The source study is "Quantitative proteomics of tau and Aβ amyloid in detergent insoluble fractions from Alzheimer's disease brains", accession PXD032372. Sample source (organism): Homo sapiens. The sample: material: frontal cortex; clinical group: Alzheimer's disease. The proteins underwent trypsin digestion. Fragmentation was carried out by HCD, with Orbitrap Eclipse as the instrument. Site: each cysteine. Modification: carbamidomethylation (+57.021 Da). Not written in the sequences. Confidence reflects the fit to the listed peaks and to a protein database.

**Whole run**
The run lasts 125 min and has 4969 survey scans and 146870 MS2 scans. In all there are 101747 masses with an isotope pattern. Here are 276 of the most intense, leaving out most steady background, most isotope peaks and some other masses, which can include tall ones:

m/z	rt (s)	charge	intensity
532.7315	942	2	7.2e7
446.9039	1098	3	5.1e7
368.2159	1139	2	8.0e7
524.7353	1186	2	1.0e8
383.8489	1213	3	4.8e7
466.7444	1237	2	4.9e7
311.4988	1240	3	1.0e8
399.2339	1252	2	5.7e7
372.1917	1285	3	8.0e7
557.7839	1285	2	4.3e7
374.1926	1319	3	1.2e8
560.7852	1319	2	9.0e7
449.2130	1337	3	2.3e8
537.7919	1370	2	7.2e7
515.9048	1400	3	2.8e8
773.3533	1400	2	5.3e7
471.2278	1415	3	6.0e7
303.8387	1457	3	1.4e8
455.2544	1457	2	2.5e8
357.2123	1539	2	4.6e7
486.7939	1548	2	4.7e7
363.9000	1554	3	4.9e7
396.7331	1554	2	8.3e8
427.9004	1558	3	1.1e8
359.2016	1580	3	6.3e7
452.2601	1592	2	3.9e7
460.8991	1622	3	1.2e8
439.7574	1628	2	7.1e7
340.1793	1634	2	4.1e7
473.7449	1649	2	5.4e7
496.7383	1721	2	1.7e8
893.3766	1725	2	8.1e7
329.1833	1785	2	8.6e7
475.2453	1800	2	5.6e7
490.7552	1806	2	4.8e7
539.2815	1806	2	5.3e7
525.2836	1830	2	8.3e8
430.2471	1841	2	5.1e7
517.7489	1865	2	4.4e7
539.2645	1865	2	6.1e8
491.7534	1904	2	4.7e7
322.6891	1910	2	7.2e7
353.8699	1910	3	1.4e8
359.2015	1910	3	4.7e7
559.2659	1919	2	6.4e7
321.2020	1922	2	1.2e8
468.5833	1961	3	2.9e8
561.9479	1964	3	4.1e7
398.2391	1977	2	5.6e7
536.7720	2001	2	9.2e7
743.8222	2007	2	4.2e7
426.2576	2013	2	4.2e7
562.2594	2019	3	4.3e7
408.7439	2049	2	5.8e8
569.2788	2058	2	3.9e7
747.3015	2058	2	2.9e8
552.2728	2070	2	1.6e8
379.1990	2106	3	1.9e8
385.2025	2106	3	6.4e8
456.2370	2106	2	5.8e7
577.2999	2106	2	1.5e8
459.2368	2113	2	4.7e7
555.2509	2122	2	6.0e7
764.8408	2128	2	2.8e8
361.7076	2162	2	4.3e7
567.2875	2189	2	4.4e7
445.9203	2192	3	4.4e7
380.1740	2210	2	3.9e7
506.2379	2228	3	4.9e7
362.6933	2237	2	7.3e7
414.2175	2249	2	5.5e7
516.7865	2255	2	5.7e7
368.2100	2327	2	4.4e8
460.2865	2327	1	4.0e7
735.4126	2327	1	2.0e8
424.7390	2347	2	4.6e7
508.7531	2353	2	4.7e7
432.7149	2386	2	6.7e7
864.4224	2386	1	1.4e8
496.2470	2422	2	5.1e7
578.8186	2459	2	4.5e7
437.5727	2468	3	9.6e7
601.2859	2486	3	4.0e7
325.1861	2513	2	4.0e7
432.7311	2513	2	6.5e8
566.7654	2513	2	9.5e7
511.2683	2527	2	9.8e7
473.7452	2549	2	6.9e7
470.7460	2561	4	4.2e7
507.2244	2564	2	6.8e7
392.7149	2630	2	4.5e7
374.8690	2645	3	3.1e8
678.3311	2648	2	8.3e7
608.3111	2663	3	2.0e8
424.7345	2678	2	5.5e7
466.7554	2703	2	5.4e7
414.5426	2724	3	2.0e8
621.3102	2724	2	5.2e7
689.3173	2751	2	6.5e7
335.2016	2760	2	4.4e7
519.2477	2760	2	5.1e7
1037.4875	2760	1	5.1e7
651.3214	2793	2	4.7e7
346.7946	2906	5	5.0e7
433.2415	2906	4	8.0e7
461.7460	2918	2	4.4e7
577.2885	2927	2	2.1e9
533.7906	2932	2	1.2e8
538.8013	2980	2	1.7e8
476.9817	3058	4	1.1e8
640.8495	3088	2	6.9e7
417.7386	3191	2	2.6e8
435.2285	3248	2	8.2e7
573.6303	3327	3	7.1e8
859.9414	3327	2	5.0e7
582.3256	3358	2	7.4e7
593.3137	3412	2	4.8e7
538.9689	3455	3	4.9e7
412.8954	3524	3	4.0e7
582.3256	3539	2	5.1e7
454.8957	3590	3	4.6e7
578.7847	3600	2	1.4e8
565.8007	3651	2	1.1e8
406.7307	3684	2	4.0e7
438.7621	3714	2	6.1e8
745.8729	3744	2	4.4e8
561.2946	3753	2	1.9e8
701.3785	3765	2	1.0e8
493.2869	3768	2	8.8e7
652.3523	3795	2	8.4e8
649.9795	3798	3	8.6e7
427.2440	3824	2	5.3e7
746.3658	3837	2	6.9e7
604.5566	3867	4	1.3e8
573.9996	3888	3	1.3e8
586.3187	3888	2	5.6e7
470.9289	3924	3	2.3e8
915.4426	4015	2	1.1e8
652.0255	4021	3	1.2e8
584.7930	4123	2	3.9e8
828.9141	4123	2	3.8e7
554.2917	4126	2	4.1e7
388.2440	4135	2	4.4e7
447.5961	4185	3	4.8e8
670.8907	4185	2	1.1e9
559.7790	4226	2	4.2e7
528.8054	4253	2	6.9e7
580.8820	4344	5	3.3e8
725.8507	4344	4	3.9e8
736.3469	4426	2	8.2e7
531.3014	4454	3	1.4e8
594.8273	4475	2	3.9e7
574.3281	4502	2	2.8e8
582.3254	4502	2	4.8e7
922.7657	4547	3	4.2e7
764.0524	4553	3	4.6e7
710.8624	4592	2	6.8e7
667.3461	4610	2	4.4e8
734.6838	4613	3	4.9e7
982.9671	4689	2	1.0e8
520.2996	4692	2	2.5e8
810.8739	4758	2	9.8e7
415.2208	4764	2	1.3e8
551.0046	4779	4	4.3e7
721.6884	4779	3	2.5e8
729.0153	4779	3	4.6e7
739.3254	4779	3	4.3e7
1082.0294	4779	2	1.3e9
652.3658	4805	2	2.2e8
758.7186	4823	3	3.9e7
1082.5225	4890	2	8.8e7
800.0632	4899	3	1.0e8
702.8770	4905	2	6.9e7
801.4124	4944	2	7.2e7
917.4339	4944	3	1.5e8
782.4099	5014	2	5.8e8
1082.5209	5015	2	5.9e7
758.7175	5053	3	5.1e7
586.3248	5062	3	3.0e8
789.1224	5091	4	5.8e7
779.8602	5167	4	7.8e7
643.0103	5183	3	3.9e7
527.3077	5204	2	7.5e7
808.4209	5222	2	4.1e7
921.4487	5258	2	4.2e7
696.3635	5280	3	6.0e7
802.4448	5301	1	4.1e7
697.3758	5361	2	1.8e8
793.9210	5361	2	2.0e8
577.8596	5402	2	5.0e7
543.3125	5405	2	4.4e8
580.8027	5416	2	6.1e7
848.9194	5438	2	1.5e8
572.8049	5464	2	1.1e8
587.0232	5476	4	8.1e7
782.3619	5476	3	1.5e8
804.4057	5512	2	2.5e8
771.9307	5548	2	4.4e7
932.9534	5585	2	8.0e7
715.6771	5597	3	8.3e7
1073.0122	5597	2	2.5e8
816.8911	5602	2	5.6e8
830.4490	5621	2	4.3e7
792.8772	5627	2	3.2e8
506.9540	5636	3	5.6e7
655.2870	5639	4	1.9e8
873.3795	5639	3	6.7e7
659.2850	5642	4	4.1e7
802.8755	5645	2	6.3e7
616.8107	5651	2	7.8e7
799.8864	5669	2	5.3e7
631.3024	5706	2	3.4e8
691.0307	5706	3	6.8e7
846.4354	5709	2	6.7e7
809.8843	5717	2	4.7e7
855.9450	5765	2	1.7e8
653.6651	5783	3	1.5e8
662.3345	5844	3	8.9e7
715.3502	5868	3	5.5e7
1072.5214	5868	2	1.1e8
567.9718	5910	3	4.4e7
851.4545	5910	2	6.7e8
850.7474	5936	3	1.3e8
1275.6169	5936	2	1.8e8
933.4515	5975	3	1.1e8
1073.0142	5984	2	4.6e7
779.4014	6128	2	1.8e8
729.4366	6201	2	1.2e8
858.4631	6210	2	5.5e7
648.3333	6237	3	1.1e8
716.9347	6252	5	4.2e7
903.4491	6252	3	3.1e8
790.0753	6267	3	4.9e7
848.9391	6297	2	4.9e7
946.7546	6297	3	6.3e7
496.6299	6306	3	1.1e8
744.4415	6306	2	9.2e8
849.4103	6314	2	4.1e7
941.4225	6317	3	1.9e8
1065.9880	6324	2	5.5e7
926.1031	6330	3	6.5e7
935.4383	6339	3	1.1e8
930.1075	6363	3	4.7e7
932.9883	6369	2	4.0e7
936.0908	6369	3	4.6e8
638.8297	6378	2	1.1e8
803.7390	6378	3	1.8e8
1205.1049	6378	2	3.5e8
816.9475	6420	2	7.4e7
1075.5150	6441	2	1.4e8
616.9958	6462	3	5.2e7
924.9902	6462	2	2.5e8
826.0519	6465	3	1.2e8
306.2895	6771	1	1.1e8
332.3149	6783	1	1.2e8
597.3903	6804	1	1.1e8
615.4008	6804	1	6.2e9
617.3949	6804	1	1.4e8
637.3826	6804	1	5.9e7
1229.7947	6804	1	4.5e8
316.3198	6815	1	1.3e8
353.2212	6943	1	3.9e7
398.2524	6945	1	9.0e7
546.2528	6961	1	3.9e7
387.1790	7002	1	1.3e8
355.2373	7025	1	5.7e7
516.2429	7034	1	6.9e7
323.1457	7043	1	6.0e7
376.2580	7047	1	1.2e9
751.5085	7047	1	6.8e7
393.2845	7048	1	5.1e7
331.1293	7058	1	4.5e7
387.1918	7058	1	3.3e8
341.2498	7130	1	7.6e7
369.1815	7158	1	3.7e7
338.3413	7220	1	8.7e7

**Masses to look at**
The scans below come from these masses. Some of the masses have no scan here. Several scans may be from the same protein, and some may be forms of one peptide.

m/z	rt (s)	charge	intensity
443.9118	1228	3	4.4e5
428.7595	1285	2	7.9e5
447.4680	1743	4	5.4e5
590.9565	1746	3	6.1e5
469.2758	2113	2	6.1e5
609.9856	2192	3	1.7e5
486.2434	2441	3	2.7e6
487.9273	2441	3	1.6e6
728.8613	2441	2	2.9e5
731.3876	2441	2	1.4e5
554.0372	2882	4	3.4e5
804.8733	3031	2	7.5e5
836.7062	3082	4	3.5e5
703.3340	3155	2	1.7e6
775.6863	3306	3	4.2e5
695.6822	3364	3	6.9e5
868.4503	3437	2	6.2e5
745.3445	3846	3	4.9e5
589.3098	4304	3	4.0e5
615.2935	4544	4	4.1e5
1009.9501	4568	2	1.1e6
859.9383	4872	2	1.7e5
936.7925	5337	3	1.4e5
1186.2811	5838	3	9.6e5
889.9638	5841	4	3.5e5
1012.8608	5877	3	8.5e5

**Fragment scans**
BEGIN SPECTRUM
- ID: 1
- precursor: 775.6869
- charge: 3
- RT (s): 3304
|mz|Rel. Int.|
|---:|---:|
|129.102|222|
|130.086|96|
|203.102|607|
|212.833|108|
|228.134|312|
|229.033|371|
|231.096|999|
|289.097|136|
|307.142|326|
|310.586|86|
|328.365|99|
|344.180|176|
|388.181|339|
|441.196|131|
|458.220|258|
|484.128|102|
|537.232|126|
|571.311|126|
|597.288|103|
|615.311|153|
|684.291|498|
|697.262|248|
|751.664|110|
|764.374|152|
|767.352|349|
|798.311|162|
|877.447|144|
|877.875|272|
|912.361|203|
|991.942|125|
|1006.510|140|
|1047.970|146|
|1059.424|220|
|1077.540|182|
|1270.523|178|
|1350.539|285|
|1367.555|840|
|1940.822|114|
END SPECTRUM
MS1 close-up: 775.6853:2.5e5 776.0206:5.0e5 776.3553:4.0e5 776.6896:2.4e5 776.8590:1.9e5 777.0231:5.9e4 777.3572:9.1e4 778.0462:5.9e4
Peptide: TELNIGSKDPPNFNTCTECK
Estimated confidence: 99%
From: Protein piccolo (PCLO, Q9Y6V0)
Peak assignments:
231.096: b2
1367.555: y11
203.102: a2
684.291: y11++
388.181: internal GSKD
307.142: y2
228.134: internal LN
1350.539: y11-NH3
877.875: y15++
458.220: b4
697.262: y5
129.102: y1-H2O
1059.424: y8
912.361: y7
1270.523: y10
344.180: b3
798.311: y6
764.374: b14++
1047.970: y18++
441.196: b4-NH3
537.232: y4
571.311: b5
130.086: y1-NH3

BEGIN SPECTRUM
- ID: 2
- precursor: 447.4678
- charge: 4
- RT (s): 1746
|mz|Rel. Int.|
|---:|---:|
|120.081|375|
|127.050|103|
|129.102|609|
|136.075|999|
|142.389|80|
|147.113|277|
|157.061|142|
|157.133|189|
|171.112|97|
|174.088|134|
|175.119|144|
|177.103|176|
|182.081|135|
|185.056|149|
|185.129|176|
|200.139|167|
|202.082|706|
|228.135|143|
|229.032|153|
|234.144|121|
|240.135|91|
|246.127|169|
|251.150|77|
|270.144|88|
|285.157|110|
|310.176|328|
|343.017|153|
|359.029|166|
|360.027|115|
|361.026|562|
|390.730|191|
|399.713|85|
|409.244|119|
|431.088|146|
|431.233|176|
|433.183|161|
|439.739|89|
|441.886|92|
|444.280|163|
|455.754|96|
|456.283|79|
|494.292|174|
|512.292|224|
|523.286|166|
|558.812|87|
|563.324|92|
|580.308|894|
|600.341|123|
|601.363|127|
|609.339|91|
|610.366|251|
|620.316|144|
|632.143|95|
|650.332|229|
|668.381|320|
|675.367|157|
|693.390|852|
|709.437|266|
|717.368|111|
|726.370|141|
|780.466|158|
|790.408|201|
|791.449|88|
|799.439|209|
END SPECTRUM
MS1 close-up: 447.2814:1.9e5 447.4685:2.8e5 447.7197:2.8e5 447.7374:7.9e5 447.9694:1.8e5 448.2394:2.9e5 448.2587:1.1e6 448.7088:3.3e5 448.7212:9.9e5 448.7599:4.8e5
Peptide: YGDSM[Oxidation]TEADKTKPLSK
Estimated confidence: 90%
From: Protein piccolo (PCLO, Q9Y6V0)
Peak assignments:
136.075: imm Y
129.102: y1-H2O
147.113: y1
494.292: y9++
444.280: y4
726.370: y13++
600.341: y11-H2O++
234.144: y2
717.368: y13-H2O++
609.339: y11++
558.812: y10++

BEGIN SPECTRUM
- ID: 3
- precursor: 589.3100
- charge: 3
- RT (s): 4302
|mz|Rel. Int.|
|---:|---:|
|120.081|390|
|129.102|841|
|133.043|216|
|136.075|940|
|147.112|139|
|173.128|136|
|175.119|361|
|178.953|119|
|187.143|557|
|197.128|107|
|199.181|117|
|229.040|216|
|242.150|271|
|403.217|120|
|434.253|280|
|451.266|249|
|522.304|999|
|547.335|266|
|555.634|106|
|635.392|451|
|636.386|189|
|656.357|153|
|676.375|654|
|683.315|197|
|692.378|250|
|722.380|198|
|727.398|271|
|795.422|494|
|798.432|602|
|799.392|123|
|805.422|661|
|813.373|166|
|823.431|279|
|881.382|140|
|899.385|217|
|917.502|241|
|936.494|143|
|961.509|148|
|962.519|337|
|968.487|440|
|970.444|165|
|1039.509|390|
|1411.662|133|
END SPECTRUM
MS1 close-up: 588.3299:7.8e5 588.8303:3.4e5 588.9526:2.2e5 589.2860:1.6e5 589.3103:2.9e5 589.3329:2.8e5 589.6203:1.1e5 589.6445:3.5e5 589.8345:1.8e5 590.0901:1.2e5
Peptide: KLLDADAAYEELMKR
Estimated confidence: 99%
From: Protein piccolo (PCLO, Q9Y6V0)
Peak assignments:
136.075: imm Y
805.422: y6
676.375: y5
798.432: b8
968.487: y7
1039.509: y8
175.119: y1
434.253: y3
727.398: b7
547.335: y4
656.357: b6
961.509: b9
1411.662: y12
403.217: y6++

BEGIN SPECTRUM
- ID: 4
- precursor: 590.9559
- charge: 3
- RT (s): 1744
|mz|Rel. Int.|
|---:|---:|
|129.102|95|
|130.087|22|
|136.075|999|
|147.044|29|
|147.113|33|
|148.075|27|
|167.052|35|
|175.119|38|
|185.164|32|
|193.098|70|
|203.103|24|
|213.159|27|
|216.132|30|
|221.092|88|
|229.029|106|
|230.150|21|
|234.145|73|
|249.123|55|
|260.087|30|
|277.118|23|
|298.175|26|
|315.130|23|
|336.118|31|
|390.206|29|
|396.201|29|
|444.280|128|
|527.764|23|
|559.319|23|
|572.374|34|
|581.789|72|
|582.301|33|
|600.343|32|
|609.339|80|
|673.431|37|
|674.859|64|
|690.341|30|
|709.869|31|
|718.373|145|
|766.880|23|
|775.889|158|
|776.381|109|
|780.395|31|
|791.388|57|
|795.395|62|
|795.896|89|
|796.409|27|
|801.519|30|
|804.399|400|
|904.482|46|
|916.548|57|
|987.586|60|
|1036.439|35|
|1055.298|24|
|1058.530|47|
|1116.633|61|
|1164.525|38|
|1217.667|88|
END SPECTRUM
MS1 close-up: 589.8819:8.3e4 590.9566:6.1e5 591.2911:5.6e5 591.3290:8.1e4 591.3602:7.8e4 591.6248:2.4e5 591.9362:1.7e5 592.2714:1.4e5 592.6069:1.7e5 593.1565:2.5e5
Compared with scan 2, the neutral mass is about 16.00 Da lighter. The peaks in common include that scan's y1, y2, y4 and y11++. Shifted by that mass, divided by the ion's charge: that scan's y13++ to 718.373.
Peptide: YGDSMTEADKTKPLSK
Estimated confidence: 99%
From: Protein piccolo (PCLO, Q9Y6V0)
Peak assignments:
136.075: imm Y
804.399: y15++
775.889: y14++
718.373: y13++
444.280: y4
129.102: y1-H2O
795.896: y15-NH3++
1217.667: y11
221.092: b2
609.339: y11++
234.145: y2
193.098: a2
674.859: y12++
795.395: y15-H2O++
1116.633: y10
987.586: y9
916.548: y8
673.431: y6
572.374: y5
147.113: y1
600.343: y11-H2O++
336.118: b3
709.869: y13-NH3++
216.132: y2-H2O
801.519: y7
260.087: internal GDS
298.175: internal PLS
766.880: y14-H2O++
130.087: y1-NH3
230.150: internal KT

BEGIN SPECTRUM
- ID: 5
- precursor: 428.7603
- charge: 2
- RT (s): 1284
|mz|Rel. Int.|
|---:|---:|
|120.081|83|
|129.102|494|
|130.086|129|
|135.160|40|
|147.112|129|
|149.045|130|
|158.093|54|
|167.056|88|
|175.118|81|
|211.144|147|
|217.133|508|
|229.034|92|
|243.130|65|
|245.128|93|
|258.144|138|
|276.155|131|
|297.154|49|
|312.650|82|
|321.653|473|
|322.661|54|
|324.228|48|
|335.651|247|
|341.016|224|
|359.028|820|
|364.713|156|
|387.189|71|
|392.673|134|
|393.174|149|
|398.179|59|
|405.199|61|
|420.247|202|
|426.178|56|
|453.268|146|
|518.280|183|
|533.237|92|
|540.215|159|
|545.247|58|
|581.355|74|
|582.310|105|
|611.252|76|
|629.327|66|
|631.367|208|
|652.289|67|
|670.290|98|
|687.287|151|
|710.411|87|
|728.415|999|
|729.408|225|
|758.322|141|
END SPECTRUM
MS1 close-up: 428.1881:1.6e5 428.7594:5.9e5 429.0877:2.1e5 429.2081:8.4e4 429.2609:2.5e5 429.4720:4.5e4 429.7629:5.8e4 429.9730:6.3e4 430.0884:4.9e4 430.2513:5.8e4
Peptide: KPLLEEK
Estimated confidence: 99%
From: Protein piccolo (PCLO, Q9Y6V0)
Peak assignments:
728.415: y6
129.102: y1-H2O
631.367: y5
420.247: prec-NH3++
518.280: y4
364.713: y6++
453.268: internal PLLE
258.144: y2-H2O
276.155: y2
147.112: y1
130.086: y1-NH3
582.310: internal PLLEE
710.411: b6
581.355: b5
387.189: y3-H2O
405.199: y3
324.228: internal PLL

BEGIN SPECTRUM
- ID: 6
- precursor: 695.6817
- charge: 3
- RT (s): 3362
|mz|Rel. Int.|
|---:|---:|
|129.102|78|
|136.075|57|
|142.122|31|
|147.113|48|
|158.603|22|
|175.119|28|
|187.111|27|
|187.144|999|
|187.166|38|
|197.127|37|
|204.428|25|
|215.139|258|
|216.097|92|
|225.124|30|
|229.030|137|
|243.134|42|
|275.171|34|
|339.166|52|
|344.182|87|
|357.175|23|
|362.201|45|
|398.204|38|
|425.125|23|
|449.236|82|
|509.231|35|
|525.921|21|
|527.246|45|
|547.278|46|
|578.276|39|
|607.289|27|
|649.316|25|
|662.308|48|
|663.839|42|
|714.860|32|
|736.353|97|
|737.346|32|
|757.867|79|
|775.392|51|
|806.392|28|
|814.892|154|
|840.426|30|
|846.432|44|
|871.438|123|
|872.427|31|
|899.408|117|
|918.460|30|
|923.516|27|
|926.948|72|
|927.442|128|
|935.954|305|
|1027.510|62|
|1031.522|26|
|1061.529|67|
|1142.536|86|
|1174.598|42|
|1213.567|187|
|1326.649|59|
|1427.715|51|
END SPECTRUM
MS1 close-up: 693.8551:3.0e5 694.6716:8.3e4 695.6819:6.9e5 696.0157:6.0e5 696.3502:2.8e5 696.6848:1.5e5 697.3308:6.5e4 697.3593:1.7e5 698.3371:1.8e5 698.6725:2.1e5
Peptide: TIELNSTIADKYSAESSQK
Estimated confidence: 99%
From: Protein piccolo (PCLO, Q9Y6V0)
Peak assignments:
187.144: a2
935.954: y17++
215.139: b2
1213.567: y11
814.892: y15++
927.442: y17-NH3++
871.438: y16++
899.408: y8
736.353: y7
216.097: internal SQ
344.182: b3
1142.536: y10
449.236: y4
757.867: y14++
129.102: y1-H2O
926.948: y17-H2O++
1027.510: y9
1326.649: y12
136.075: imm Y
339.166: internal ELN-H2O
1427.715: y13
147.113: y1
362.201: y3
243.134: internal IE
663.839: y12++
578.276: y5
197.127: b2-H2O
275.171: y2
225.124: y4++
806.392: y15-NH3++
607.289: y11++
649.316: y6
357.175: internal ELN

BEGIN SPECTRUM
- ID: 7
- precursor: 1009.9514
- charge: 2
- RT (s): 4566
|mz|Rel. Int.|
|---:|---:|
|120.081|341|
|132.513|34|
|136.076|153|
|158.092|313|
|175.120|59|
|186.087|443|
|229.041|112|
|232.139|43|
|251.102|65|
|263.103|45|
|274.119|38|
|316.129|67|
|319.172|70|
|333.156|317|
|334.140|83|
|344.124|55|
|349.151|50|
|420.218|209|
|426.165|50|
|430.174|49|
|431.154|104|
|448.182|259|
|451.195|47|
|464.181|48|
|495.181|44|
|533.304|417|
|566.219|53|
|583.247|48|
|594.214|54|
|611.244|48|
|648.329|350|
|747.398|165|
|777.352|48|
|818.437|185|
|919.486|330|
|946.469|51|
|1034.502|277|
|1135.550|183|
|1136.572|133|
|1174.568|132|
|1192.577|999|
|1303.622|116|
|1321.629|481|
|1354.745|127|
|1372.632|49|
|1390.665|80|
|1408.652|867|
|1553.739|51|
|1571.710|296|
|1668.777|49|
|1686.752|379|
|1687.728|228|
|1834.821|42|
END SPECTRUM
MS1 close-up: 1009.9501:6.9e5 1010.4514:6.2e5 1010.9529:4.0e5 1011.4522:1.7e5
Peptide: NAFDYSEGTDTAVDLTSGR
Estimated confidence: 99%
From: Protein piccolo (PCLO, Q9Y6V0)
Peak assignments:
1192.577: y12
1408.652: y14
1321.629: y13
186.087: b2
533.304: y5
1686.752: y16
648.329: y6
120.081: imm F
919.486: y9
333.156: b3
158.092: a2
1571.710: y15
1034.502: y10
448.182: b4
420.218: y4
818.437: y8
1135.550: y11
747.398: y7
136.076: imm Y
1174.568: y12-H2O
1303.622: y13-H2O
431.154: b4-NH3
334.140: internal AFD
1390.665: y14-H2O
319.172: y3
316.129: b3-NH3
251.102: internal YS
175.120: y1
594.214: b5-NH3
426.165: internal FDY
430.174: b4-H2O
611.244: b5
777.352: y15-H2O++
583.247: a5
263.103: internal FD
232.139: y2

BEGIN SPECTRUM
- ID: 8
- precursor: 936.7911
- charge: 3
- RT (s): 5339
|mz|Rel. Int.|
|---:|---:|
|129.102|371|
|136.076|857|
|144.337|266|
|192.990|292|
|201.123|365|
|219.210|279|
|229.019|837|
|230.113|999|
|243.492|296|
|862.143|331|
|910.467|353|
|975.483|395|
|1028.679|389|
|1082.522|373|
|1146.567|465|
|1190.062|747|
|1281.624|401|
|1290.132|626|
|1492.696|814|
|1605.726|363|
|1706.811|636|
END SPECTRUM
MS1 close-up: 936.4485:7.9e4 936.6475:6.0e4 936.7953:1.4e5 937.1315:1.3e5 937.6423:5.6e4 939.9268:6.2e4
Peptide: TQSLSETLEITISEEEIKESQEER
Estimated confidence: 90%
From: Protein piccolo (PCLO, Q9Y6V0)
Peak assignments:
230.113: b2
1492.696: y12
1190.062: y20++
1706.811: y14
1290.132: y22++
1146.567: y19++
1281.624: y22-NH3++
201.123: internal SL
910.467: y15++

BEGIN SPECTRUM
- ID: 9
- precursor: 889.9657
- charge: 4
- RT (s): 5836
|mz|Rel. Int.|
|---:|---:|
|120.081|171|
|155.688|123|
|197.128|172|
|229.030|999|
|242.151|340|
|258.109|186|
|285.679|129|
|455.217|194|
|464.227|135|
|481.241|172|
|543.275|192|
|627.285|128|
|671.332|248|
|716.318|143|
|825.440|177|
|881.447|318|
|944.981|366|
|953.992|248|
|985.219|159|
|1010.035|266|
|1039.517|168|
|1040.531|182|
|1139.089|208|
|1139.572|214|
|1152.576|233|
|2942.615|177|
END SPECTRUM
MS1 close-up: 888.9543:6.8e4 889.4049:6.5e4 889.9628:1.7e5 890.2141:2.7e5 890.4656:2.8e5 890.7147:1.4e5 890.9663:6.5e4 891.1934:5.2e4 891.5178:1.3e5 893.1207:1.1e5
Peptide: QETLAQQQLQLEQIQQLQQQLHQQLEEQK
Estimated confidence: 90%
From: Protein piccolo (PCLO, Q9Y6V0)
Peak assignments:
944.981: y15-NH3++
1010.035: y16++
671.332: b6
455.217: b4-NH3
543.275: b5
258.109: b2
1040.531: b9
825.440: y13++
1039.517: y8

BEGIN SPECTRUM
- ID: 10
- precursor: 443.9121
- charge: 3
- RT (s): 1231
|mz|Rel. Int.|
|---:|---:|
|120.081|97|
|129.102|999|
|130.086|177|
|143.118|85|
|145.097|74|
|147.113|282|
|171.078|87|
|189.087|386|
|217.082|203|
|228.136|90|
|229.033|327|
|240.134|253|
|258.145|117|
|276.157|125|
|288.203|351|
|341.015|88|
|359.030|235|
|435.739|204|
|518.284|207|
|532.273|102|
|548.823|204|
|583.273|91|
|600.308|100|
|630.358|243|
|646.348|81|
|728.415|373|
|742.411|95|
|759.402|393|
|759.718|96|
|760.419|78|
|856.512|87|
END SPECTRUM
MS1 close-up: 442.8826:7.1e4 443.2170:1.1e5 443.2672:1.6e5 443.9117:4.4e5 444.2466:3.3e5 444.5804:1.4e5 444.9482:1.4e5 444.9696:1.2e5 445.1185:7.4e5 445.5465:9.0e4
Compared with scan 5, this peptide measures about 473.21 Da heavier. Recurring here: that scan's y1, y2, y4 and y6.
Peptide: SEEKKPLLEEK
Estimated confidence: 99%
From: Protein piccolo (PCLO, Q9Y6V0)
Peak assignments:
129.102: y1-H2O
189.087: a2
728.415: y6
147.113: y1
518.284: y4
548.823: y9-NH3++
217.082: b2
130.086: y1-NH3
276.157: y2
258.145: y2-H2O
856.512: y7

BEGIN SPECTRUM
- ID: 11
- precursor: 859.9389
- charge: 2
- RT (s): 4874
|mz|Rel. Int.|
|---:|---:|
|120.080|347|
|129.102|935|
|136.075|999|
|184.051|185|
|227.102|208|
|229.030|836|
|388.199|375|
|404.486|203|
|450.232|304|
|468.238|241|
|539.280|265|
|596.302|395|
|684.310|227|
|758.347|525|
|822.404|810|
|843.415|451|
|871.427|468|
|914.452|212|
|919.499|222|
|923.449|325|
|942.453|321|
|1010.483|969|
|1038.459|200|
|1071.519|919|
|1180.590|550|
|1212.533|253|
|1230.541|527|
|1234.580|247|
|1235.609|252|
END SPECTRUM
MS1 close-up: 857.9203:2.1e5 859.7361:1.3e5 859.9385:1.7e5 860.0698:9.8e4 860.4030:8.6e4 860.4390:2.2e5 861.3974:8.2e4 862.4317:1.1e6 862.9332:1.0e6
Peptide: [Gln->pyro-Glu]-QVISGAGISTPQYSTAR
Estimated confidence: 90%
From: Protein piccolo (PCLO, Q9Y6V0)
Peak assignments:
136.075: imm Y
1010.483: y9
822.404: y7
1180.590: y11
596.302: b7
923.449: y8
450.232: b5-H2O
539.280: b6
1234.580: y12-NH3
468.238: b5

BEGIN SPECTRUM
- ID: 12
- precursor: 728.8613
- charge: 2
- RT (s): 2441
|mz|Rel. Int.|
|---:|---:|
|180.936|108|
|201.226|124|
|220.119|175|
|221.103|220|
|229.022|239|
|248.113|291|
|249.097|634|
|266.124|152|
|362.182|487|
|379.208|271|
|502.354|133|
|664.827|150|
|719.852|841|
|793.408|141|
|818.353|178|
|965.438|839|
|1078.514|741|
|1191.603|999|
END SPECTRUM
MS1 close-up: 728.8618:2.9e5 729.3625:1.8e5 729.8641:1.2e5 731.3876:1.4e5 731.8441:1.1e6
Peptide: QHLLFQQEEER
Estimated confidence: 99%
From: Protein piccolo (PCLO, Q9Y6V0)
Peak assignments:
1191.603: y9
719.852: prec-H2O++
965.438: y7
1078.514: y8
249.097: b2-NH3
362.182: b3-NH3
248.113: b2-H2O
379.208: b3
818.353: y6
266.124: b2
664.827: y10++

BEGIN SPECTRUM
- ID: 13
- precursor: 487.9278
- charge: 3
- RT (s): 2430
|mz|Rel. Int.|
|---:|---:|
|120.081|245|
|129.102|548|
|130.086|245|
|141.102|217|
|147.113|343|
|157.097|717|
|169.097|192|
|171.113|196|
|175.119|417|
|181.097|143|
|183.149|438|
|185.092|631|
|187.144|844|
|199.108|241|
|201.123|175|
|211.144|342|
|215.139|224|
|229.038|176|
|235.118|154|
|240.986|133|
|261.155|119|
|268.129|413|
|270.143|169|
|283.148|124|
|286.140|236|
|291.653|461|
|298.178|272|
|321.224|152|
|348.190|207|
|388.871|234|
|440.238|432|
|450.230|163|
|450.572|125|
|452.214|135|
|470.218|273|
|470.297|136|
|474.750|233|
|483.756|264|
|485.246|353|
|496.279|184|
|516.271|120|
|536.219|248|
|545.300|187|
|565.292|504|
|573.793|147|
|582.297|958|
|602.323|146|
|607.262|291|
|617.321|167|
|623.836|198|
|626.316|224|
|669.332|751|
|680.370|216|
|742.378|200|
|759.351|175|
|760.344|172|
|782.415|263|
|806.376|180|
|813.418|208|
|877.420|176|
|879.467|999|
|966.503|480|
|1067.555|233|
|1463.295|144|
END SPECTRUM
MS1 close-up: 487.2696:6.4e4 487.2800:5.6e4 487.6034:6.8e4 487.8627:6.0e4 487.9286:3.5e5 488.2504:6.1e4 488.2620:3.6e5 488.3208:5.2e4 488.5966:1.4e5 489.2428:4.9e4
Peptide: LPSPTSPLSPHSNK
Estimated confidence: 99%
From: Protein piccolo (PCLO, Q9Y6V0)
Peak assignments:
879.467: y8
582.297: y5
669.332: y6
157.097: internal PS-CO
185.092: internal PS
129.102: y1-H2O
565.292: b6-H2O
966.503: y9
291.653: y5++
183.149: a2
440.238: y8++
268.129: internal SPT-H2O
485.246: y4
147.113: y1
211.144: b2
298.178: b3
483.756: y9++
782.415: y7
130.086: y1-NH3
199.108: internal PT
286.140: internal SPT
388.871: y11+++
1067.555: y10
474.750: y9-H2O++
626.316: y12++
680.370: b7
348.190: y3
171.113: internal PT-CO
496.279: b5
201.123: internal LS
617.321: y12-H2O++
450.230: y13+++
235.118: internal PH
573.793: y11-H2O++
181.097: internal PT-H2O
261.155: y2

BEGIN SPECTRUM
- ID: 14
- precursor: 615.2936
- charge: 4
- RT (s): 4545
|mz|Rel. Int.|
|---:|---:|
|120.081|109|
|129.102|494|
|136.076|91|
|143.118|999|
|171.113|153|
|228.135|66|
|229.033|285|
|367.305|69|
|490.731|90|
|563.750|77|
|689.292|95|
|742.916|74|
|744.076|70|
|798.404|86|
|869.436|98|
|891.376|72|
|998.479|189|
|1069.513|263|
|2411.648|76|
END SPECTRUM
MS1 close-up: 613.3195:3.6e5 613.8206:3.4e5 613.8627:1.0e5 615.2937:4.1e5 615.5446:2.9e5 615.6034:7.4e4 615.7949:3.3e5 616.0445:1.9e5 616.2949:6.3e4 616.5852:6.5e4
Peptide: GIGGMKPSMSDTNLAEAGHFFYK
Estimated confidence: 90%
From: Protein piccolo (PCLO, Q9Y6V0)
Peak assignments:
143.118: a2
129.102: y1-H2O
1069.513: y9
998.479: y8
171.113: b2
120.081: imm F
869.436: y7
136.076: imm Y
490.731: y8-H2O++
798.404: y6
228.135: b3

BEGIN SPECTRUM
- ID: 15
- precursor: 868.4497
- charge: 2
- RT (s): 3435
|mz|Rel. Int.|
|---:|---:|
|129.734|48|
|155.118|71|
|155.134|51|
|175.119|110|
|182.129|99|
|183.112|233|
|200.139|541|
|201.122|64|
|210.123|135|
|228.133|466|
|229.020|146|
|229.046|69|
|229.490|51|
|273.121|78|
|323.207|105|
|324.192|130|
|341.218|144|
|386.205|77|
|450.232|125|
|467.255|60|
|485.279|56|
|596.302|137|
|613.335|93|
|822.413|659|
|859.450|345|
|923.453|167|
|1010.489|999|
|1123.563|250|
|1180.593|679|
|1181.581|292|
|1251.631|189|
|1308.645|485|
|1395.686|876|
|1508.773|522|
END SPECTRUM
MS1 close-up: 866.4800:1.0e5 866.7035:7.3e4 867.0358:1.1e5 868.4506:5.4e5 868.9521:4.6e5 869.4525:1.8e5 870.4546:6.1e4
Compared with scan 11, this peptide measures about 17.02 Da heavier. Recurring here: that scan's y7, y8, y9 and y11. Shifted by that mass: that scan's b7 to 613.335.
Peptide: QVISGAGISTPQYSTAR
Estimated confidence: 99%
From: Protein piccolo (PCLO, Q9Y6V0)
Peak assignments:
1010.489: y9
1395.686: y14
1180.593: y11
822.413: y7
200.139: a2
1508.773: y15
1308.645: y13
228.133: b2
859.450: prec-H2O++
1123.563: y10
183.112: internal IS-H2O
1251.631: y12
923.453: y8
341.218: b3
596.302: b7-NH3
210.123: b2-H2O
324.192: b3-NH3
175.119: y1
323.207: b3-H2O
613.335: b7
273.121: internal SGAG
201.122: internal IS
467.255: b5-H2O
485.279: b5

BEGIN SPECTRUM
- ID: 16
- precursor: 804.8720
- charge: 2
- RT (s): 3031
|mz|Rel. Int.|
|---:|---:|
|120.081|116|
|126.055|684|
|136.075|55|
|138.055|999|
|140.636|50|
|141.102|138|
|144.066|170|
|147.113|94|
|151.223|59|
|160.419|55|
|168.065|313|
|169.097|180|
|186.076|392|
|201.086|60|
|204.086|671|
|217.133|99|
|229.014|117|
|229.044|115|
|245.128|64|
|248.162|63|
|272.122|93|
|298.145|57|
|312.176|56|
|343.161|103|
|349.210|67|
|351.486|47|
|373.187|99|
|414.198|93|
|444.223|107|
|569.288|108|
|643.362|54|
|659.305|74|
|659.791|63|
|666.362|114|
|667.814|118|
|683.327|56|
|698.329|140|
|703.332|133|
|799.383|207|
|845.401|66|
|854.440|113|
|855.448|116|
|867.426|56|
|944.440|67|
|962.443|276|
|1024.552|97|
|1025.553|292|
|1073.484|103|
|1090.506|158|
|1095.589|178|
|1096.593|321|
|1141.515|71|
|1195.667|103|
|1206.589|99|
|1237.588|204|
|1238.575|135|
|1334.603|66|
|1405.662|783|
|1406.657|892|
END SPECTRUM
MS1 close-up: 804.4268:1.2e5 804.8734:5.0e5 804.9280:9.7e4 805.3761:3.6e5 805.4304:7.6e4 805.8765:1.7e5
Peptide: APFQYTEGYTTK plus O-linked sugar of composition HexNAc1 (+203.079 Da), site not determined
Estimated confidence: 90%
From: Protein piccolo (PCLO, Q9Y6V0)
Peak assignments:
138.055: HexNAc fragment
1406.657: Y0 isotope
1405.662: Y0
204.086: HexNAc
186.076: HexNAc-H2O
168.065: HexNAc-2H2O
962.443: y8
799.383: y7
1237.588: y10
169.097: b2
144.066: HexNAc fragment
1090.506: y9
698.329: y6
141.102: a2
703.332: Y0++
667.814: y11++
120.081: imm F
569.288: y5
444.223: b4
1073.484: y9-NH3
373.187: internal PFQ
217.133: internal PF-CO
147.113: y1
659.305: y11-NH3++
944.440: y8-H2O
349.210: y3
1334.603: y11
245.128: internal PF
248.162: y2
136.075: imm Y

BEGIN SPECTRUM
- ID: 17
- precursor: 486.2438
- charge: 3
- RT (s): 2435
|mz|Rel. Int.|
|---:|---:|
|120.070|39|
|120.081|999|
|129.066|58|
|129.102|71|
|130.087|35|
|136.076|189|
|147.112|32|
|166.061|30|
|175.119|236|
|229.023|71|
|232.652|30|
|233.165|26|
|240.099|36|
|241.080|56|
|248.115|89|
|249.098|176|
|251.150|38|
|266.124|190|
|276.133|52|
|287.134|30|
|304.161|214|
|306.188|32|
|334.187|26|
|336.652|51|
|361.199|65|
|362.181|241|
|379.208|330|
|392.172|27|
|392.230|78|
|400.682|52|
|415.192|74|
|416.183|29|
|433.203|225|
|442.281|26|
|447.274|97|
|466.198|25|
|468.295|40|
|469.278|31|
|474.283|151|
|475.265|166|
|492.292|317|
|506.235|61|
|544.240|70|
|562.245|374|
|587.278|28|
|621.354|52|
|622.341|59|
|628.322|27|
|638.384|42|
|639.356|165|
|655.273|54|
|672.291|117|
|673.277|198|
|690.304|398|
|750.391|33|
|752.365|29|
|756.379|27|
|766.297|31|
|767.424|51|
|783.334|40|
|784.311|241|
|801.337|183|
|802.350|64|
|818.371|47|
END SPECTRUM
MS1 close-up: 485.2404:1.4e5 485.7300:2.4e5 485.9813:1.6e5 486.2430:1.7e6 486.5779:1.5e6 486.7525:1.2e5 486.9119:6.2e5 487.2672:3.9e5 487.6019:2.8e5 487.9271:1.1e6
Peptide: QHLLFQQEEER
Estimated confidence: 99%
From: Protein piccolo (PCLO, Q9Y6V0)
Peak assignments:
120.081: imm F
690.304: y5
562.245: y4
379.208: b3
492.292: b4
362.181: b3-NH3
175.119: y1
433.203: y3
304.161: y2
673.277: y5-NH3
266.124: b2
801.337: y6-NH3
249.098: b2-NH3
475.265: b4-NH3
639.356: b5
474.283: b4-H2O
672.291: y5-H2O
248.115: b2-H2O
415.192: y3-H2O
544.240: y4-H2O
361.199: b3-H2O
400.682: y6-H2O++
276.133: internal FQ
621.354: b5-H2O
767.424: b6
336.652: y5-H2O++
251.150: internal HL
750.391: b6-NH3
287.134: y2-NH3

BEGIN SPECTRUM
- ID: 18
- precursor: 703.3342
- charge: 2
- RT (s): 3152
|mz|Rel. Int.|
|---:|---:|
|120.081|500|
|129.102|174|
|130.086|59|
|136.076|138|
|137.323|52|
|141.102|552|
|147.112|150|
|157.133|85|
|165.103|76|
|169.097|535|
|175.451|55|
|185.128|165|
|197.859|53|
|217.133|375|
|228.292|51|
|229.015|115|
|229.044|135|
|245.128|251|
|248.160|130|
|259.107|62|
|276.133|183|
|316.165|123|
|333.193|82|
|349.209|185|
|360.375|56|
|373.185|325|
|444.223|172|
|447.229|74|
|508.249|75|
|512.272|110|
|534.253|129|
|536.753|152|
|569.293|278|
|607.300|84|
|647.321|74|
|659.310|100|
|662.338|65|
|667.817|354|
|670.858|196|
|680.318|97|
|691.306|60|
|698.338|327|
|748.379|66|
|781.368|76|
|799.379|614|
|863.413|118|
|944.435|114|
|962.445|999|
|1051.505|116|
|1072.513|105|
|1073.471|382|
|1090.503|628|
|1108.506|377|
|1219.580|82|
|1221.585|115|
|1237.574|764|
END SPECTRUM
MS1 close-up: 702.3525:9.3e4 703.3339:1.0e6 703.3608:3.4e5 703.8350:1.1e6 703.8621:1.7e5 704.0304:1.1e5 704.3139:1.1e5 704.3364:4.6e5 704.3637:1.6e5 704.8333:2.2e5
Peptide: APFQYTEGYTTK
Estimated confidence: 99%
From: Protein piccolo (PCLO, Q9Y6V0)
Peak assignments:
962.445: y8
1237.574: y10
1090.503: y9
799.379: y7
141.102: a2
169.097: b2
120.081: imm F
1073.471: y9-NH3
217.133: internal PF-CO
667.817: y11++
698.338: y6
373.185: internal PFQ
569.293: y5
245.128: internal PF
349.209: y3
276.133: internal FQ
129.102: y1-H2O
444.223: b4
536.753: y9-H2O++
147.112: y1
136.076: imm Y
248.160: y2
316.165: b3
944.435: y8-H2O
512.272: y4
659.310: y11-NH3++
680.318: y6-H2O
781.368: y7-H2O
691.306: b6-NH3
130.086: y1-NH3

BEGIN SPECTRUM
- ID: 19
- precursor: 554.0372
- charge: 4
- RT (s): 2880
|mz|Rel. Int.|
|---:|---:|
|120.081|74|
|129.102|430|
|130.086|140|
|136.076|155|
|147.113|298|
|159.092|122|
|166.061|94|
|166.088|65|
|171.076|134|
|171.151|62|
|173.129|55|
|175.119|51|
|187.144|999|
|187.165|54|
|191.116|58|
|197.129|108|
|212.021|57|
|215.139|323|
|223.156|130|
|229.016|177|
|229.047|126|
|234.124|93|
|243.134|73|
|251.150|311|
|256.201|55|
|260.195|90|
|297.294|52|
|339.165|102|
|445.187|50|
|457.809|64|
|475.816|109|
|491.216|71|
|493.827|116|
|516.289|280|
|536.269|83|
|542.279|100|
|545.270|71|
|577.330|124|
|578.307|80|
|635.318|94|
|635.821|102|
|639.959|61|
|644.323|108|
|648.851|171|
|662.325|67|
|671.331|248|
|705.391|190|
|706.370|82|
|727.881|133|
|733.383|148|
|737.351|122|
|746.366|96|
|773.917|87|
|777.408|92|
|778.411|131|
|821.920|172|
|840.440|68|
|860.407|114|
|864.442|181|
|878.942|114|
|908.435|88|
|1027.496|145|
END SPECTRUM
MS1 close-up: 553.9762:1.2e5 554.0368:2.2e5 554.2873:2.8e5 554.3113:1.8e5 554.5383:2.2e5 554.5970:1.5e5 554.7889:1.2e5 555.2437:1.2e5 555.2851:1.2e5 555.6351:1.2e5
Against scan 6, this peptide measures about 128.10 Da heavier. Recurring here: that scan's b2 and y1. Moved by the same mass: that scan's y4 to 577.330 (y5 here), y5 to 706.370 (y6 here), y6 to 777.408 (y7 here), y7 to 864.442 (y8 here), y8 to 1027.496 (y9 here).
Peptide: TIELNSTIADKYSAESSQKK
Estimated confidence: 99%
From: Protein piccolo (PCLO, Q9Y6V0)
Peak assignments:
187.144: a2
129.102: y1-H2O
215.139: b2
147.113: y1
671.331: y12++
864.442: y8
821.920: y15++
136.076: imm Y
1027.496: y9
130.086: y1-NH3
727.881: y13++
778.411: y14++
577.330: y5
878.942: y16++
197.129: b2-H2O
635.821: y11++
777.408: y7
706.370: y6
578.307: y10++
243.134: internal IE
662.325: y12-H2O++

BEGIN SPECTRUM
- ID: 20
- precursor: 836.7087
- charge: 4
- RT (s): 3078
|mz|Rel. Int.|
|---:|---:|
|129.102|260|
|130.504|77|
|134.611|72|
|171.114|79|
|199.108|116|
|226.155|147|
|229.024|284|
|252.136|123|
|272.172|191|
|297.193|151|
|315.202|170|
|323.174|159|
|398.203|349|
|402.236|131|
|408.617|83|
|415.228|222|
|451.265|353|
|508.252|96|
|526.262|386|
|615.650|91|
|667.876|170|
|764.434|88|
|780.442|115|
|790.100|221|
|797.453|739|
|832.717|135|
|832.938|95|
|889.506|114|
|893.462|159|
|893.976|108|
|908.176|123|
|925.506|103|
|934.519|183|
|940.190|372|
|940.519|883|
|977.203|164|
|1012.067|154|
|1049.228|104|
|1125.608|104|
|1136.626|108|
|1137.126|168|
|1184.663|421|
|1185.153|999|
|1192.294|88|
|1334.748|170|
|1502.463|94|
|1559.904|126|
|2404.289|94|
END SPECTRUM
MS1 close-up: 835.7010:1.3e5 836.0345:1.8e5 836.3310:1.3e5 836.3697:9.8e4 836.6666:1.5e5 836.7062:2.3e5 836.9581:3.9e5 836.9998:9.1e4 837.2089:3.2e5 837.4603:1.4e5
Peptide: TPAQQPGPAKPPTQQVGTPKPLAQQPGLQSPAK
Estimated confidence: 90%
From: Protein piccolo (PCLO, Q9Y6V0)
Peak assignments:
940.519: y28+++ isotope
797.453: y8
1184.663: y23++
526.262: b5
940.190: y28+++
451.265: internal PGPAK
398.203: b4
129.102: y1-H2O
790.100: y23+++
1334.748: y13
667.876: y13++
315.202: y3
1137.126: b23-H2O++
323.174: internal PGPA
297.193: y3-H2O
226.155: internal KP
402.236: y4
1559.904: y15
252.136: b3-H2O
199.108: b2
780.442: y15++
1049.228: y31+++
925.506: y9
508.252: b5-H2O
764.434: b23+++
171.114: a2

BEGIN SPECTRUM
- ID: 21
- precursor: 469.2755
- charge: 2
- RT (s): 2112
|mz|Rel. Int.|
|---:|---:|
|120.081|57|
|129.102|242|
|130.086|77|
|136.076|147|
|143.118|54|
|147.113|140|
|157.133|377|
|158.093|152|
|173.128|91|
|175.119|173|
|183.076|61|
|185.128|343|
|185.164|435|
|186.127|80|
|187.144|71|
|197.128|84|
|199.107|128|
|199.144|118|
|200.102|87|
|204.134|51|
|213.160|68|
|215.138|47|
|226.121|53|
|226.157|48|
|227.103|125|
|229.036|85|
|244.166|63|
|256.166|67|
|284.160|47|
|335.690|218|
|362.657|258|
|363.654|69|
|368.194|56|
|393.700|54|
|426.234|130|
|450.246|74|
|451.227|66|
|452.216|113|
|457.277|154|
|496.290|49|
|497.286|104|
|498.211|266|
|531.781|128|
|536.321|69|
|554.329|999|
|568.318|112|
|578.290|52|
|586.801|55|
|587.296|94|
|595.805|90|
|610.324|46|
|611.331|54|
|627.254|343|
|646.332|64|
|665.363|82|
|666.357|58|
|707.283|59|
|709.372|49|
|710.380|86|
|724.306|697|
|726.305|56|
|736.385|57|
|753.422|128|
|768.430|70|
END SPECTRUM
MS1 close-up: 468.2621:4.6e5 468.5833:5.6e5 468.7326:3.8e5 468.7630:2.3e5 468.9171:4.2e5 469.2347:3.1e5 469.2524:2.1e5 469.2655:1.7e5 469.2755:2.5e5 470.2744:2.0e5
Peptide: ALAQPPGVGK
Estimated confidence: 99%
From: Protein piccolo (PCLO, Q9Y6V0)
Peak assignments:
554.329: y6
157.133: a2
185.128: b2
129.102: y1-H2O
457.277: y5
147.113: y1
753.422: y8
665.363: y7-NH3
130.086: y1-NH3
256.166: b3
204.134: y2

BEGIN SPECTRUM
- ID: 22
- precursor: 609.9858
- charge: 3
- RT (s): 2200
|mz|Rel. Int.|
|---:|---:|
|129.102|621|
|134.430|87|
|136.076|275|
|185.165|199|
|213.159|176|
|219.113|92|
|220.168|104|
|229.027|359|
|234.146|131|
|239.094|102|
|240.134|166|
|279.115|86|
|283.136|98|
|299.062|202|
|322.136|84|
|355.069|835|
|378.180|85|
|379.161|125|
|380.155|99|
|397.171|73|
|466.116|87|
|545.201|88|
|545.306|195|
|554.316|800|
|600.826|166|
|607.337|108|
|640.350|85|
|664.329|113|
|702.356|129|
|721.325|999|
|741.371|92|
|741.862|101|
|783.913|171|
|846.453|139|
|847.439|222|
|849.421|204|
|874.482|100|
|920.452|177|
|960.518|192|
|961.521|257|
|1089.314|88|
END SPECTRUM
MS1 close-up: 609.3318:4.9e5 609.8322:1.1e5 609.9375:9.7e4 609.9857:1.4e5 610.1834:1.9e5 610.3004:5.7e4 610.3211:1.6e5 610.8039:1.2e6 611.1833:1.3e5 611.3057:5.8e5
Peptide: [Gln->pyro-Glu]-QSGRPPDPGRPAQPGLSK
Estimated confidence: 60%
From: Protein piccolo (PCLO, Q9Y6V0), if the peptide is right
Peak assignments:
721.325: b7
554.316: y11++
129.102: y1-H2O
545.306: y11-H2O++
234.146: y2
664.329: b13++
741.371: b15++

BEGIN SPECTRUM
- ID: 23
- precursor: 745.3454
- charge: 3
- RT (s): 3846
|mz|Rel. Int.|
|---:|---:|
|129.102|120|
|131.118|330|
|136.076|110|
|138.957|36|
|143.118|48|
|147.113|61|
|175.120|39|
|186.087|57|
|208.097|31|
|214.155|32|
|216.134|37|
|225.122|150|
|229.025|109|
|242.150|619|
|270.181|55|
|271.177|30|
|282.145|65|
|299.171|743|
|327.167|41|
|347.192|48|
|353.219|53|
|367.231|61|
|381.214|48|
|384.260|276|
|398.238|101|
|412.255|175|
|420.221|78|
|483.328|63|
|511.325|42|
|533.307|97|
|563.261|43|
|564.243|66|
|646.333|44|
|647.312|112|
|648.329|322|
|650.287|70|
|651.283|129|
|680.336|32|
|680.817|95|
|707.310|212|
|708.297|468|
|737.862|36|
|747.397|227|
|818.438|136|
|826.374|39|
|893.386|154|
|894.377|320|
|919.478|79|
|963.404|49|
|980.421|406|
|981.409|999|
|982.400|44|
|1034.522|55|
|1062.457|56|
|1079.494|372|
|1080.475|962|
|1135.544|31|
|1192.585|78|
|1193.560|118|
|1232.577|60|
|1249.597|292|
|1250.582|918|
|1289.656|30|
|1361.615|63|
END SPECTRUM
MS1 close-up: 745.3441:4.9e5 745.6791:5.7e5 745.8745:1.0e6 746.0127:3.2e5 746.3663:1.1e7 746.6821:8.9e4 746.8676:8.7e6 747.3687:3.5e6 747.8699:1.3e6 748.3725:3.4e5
Relative to scan 7, the neutral mass is about 215.13 Da heavier. Recurring here: scan 7's y5, y6, y7, y8, y9, y10, y11 and y12. Shifted by that mass: scan 7's b5 to 826.374 (b7 here).
Peptide: SKNAFDYSEGTDTAVDLTSGR
Estimated confidence: 90%
From: Protein piccolo (PCLO, Q9Y6V0)
Peak assignments:
648.329: y6
747.397: y7
818.438: y8
136.076: imm Y
533.307: y5
919.478: y9
420.221: y4
1192.585: y12
1034.522: y10
175.120: y1
826.374: b7
216.134: b2
1135.544: y11
Likely co-fragmented peptide: LQGIVSWGSGCAQK/2 at m/z 745.87, with y1 147.113, b2 242.150, b3 299.171, b4 412.255, b5 511.325, y5 563.261, y7 707.310, y9 980.421, y10 1079.494, y12 1249.597

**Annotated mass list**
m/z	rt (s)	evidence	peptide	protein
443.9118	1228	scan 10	SEEKKPLLEEK	PCLO
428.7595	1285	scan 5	KPLLEEK	PCLO
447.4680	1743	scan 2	YGDSM[Oxidation]TEADKTKPLSK	PCLO
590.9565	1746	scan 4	YGDSMTEADKTKPLSK	PCLO
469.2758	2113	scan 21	ALAQPPGVGK	PCLO
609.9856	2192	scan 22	[Gln->pyro-Glu]-QSGRPPDPGRPAQPGLSK (uncertain)	PCLO, if the peptide is right
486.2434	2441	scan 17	QHLLFQQEEER	PCLO
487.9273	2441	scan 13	LPSPTSPLSPHSNK	PCLO
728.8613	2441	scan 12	QHLLFQQEEER	PCLO
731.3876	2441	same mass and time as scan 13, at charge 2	LPSPTSPLSPHSNK	PCLO
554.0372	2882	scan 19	TIELNSTIADKYSAESSQKK	PCLO
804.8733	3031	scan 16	APFQYTEGYTTK + O-linked sugar of composition HexNAc1 (+203.079 Da) (site open)	PCLO
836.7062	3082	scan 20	TPAQQPGPAKPPTQQVGTPKPLAQQPGLQSPAK	PCLO
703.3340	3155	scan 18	APFQYTEGYTTK	PCLO
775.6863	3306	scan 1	TELNIGSKDPPNFNTCTECK	PCLO
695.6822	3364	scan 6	TIELNSTIADKYSAESSQK	PCLO
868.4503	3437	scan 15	QVISGAGISTPQYSTAR	PCLO
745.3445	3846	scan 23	SKNAFDYSEGTDTAVDLTSGR	PCLO
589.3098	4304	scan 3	KLLDADAAYEELMKR	PCLO
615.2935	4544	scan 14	GIGGMKPSMSDTNLAEAGHFFYK	PCLO
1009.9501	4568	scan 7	NAFDYSEGTDTAVDLTSGR	PCLO
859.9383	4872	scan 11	[Gln->pyro-Glu]-QVISGAGISTPQYSTAR	PCLO
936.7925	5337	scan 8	TQSLSETLEITISEEEIKESQEER	PCLO
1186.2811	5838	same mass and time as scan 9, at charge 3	QETLAQQQLQLEQIQQLQQQLHQQLEEQK	PCLO
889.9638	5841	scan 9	QETLAQQQLQLEQIQQLQQQLHQQLEEQK	PCLO
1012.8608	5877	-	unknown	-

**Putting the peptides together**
- Scans 1, 2, 3, 4, 5, 6, 7, 8, 9, 10, 11, 12, 13, 14, 15, 16, 17, 18, 19, 20, 21 and 23: 18 peptides of Protein piccolo (PCLO, Q9Y6V0). These scans cover residues 390-432, 1064-1083, 1229-1239, 1452-1475, 1669-1688, 2057-2071, 2554-2567, 2986-3029, 3051-3067, 3265-3275, 3283-3311, 3497-3512 and 3695-3706 of its 5142 residues. Scan 22 may belong here too.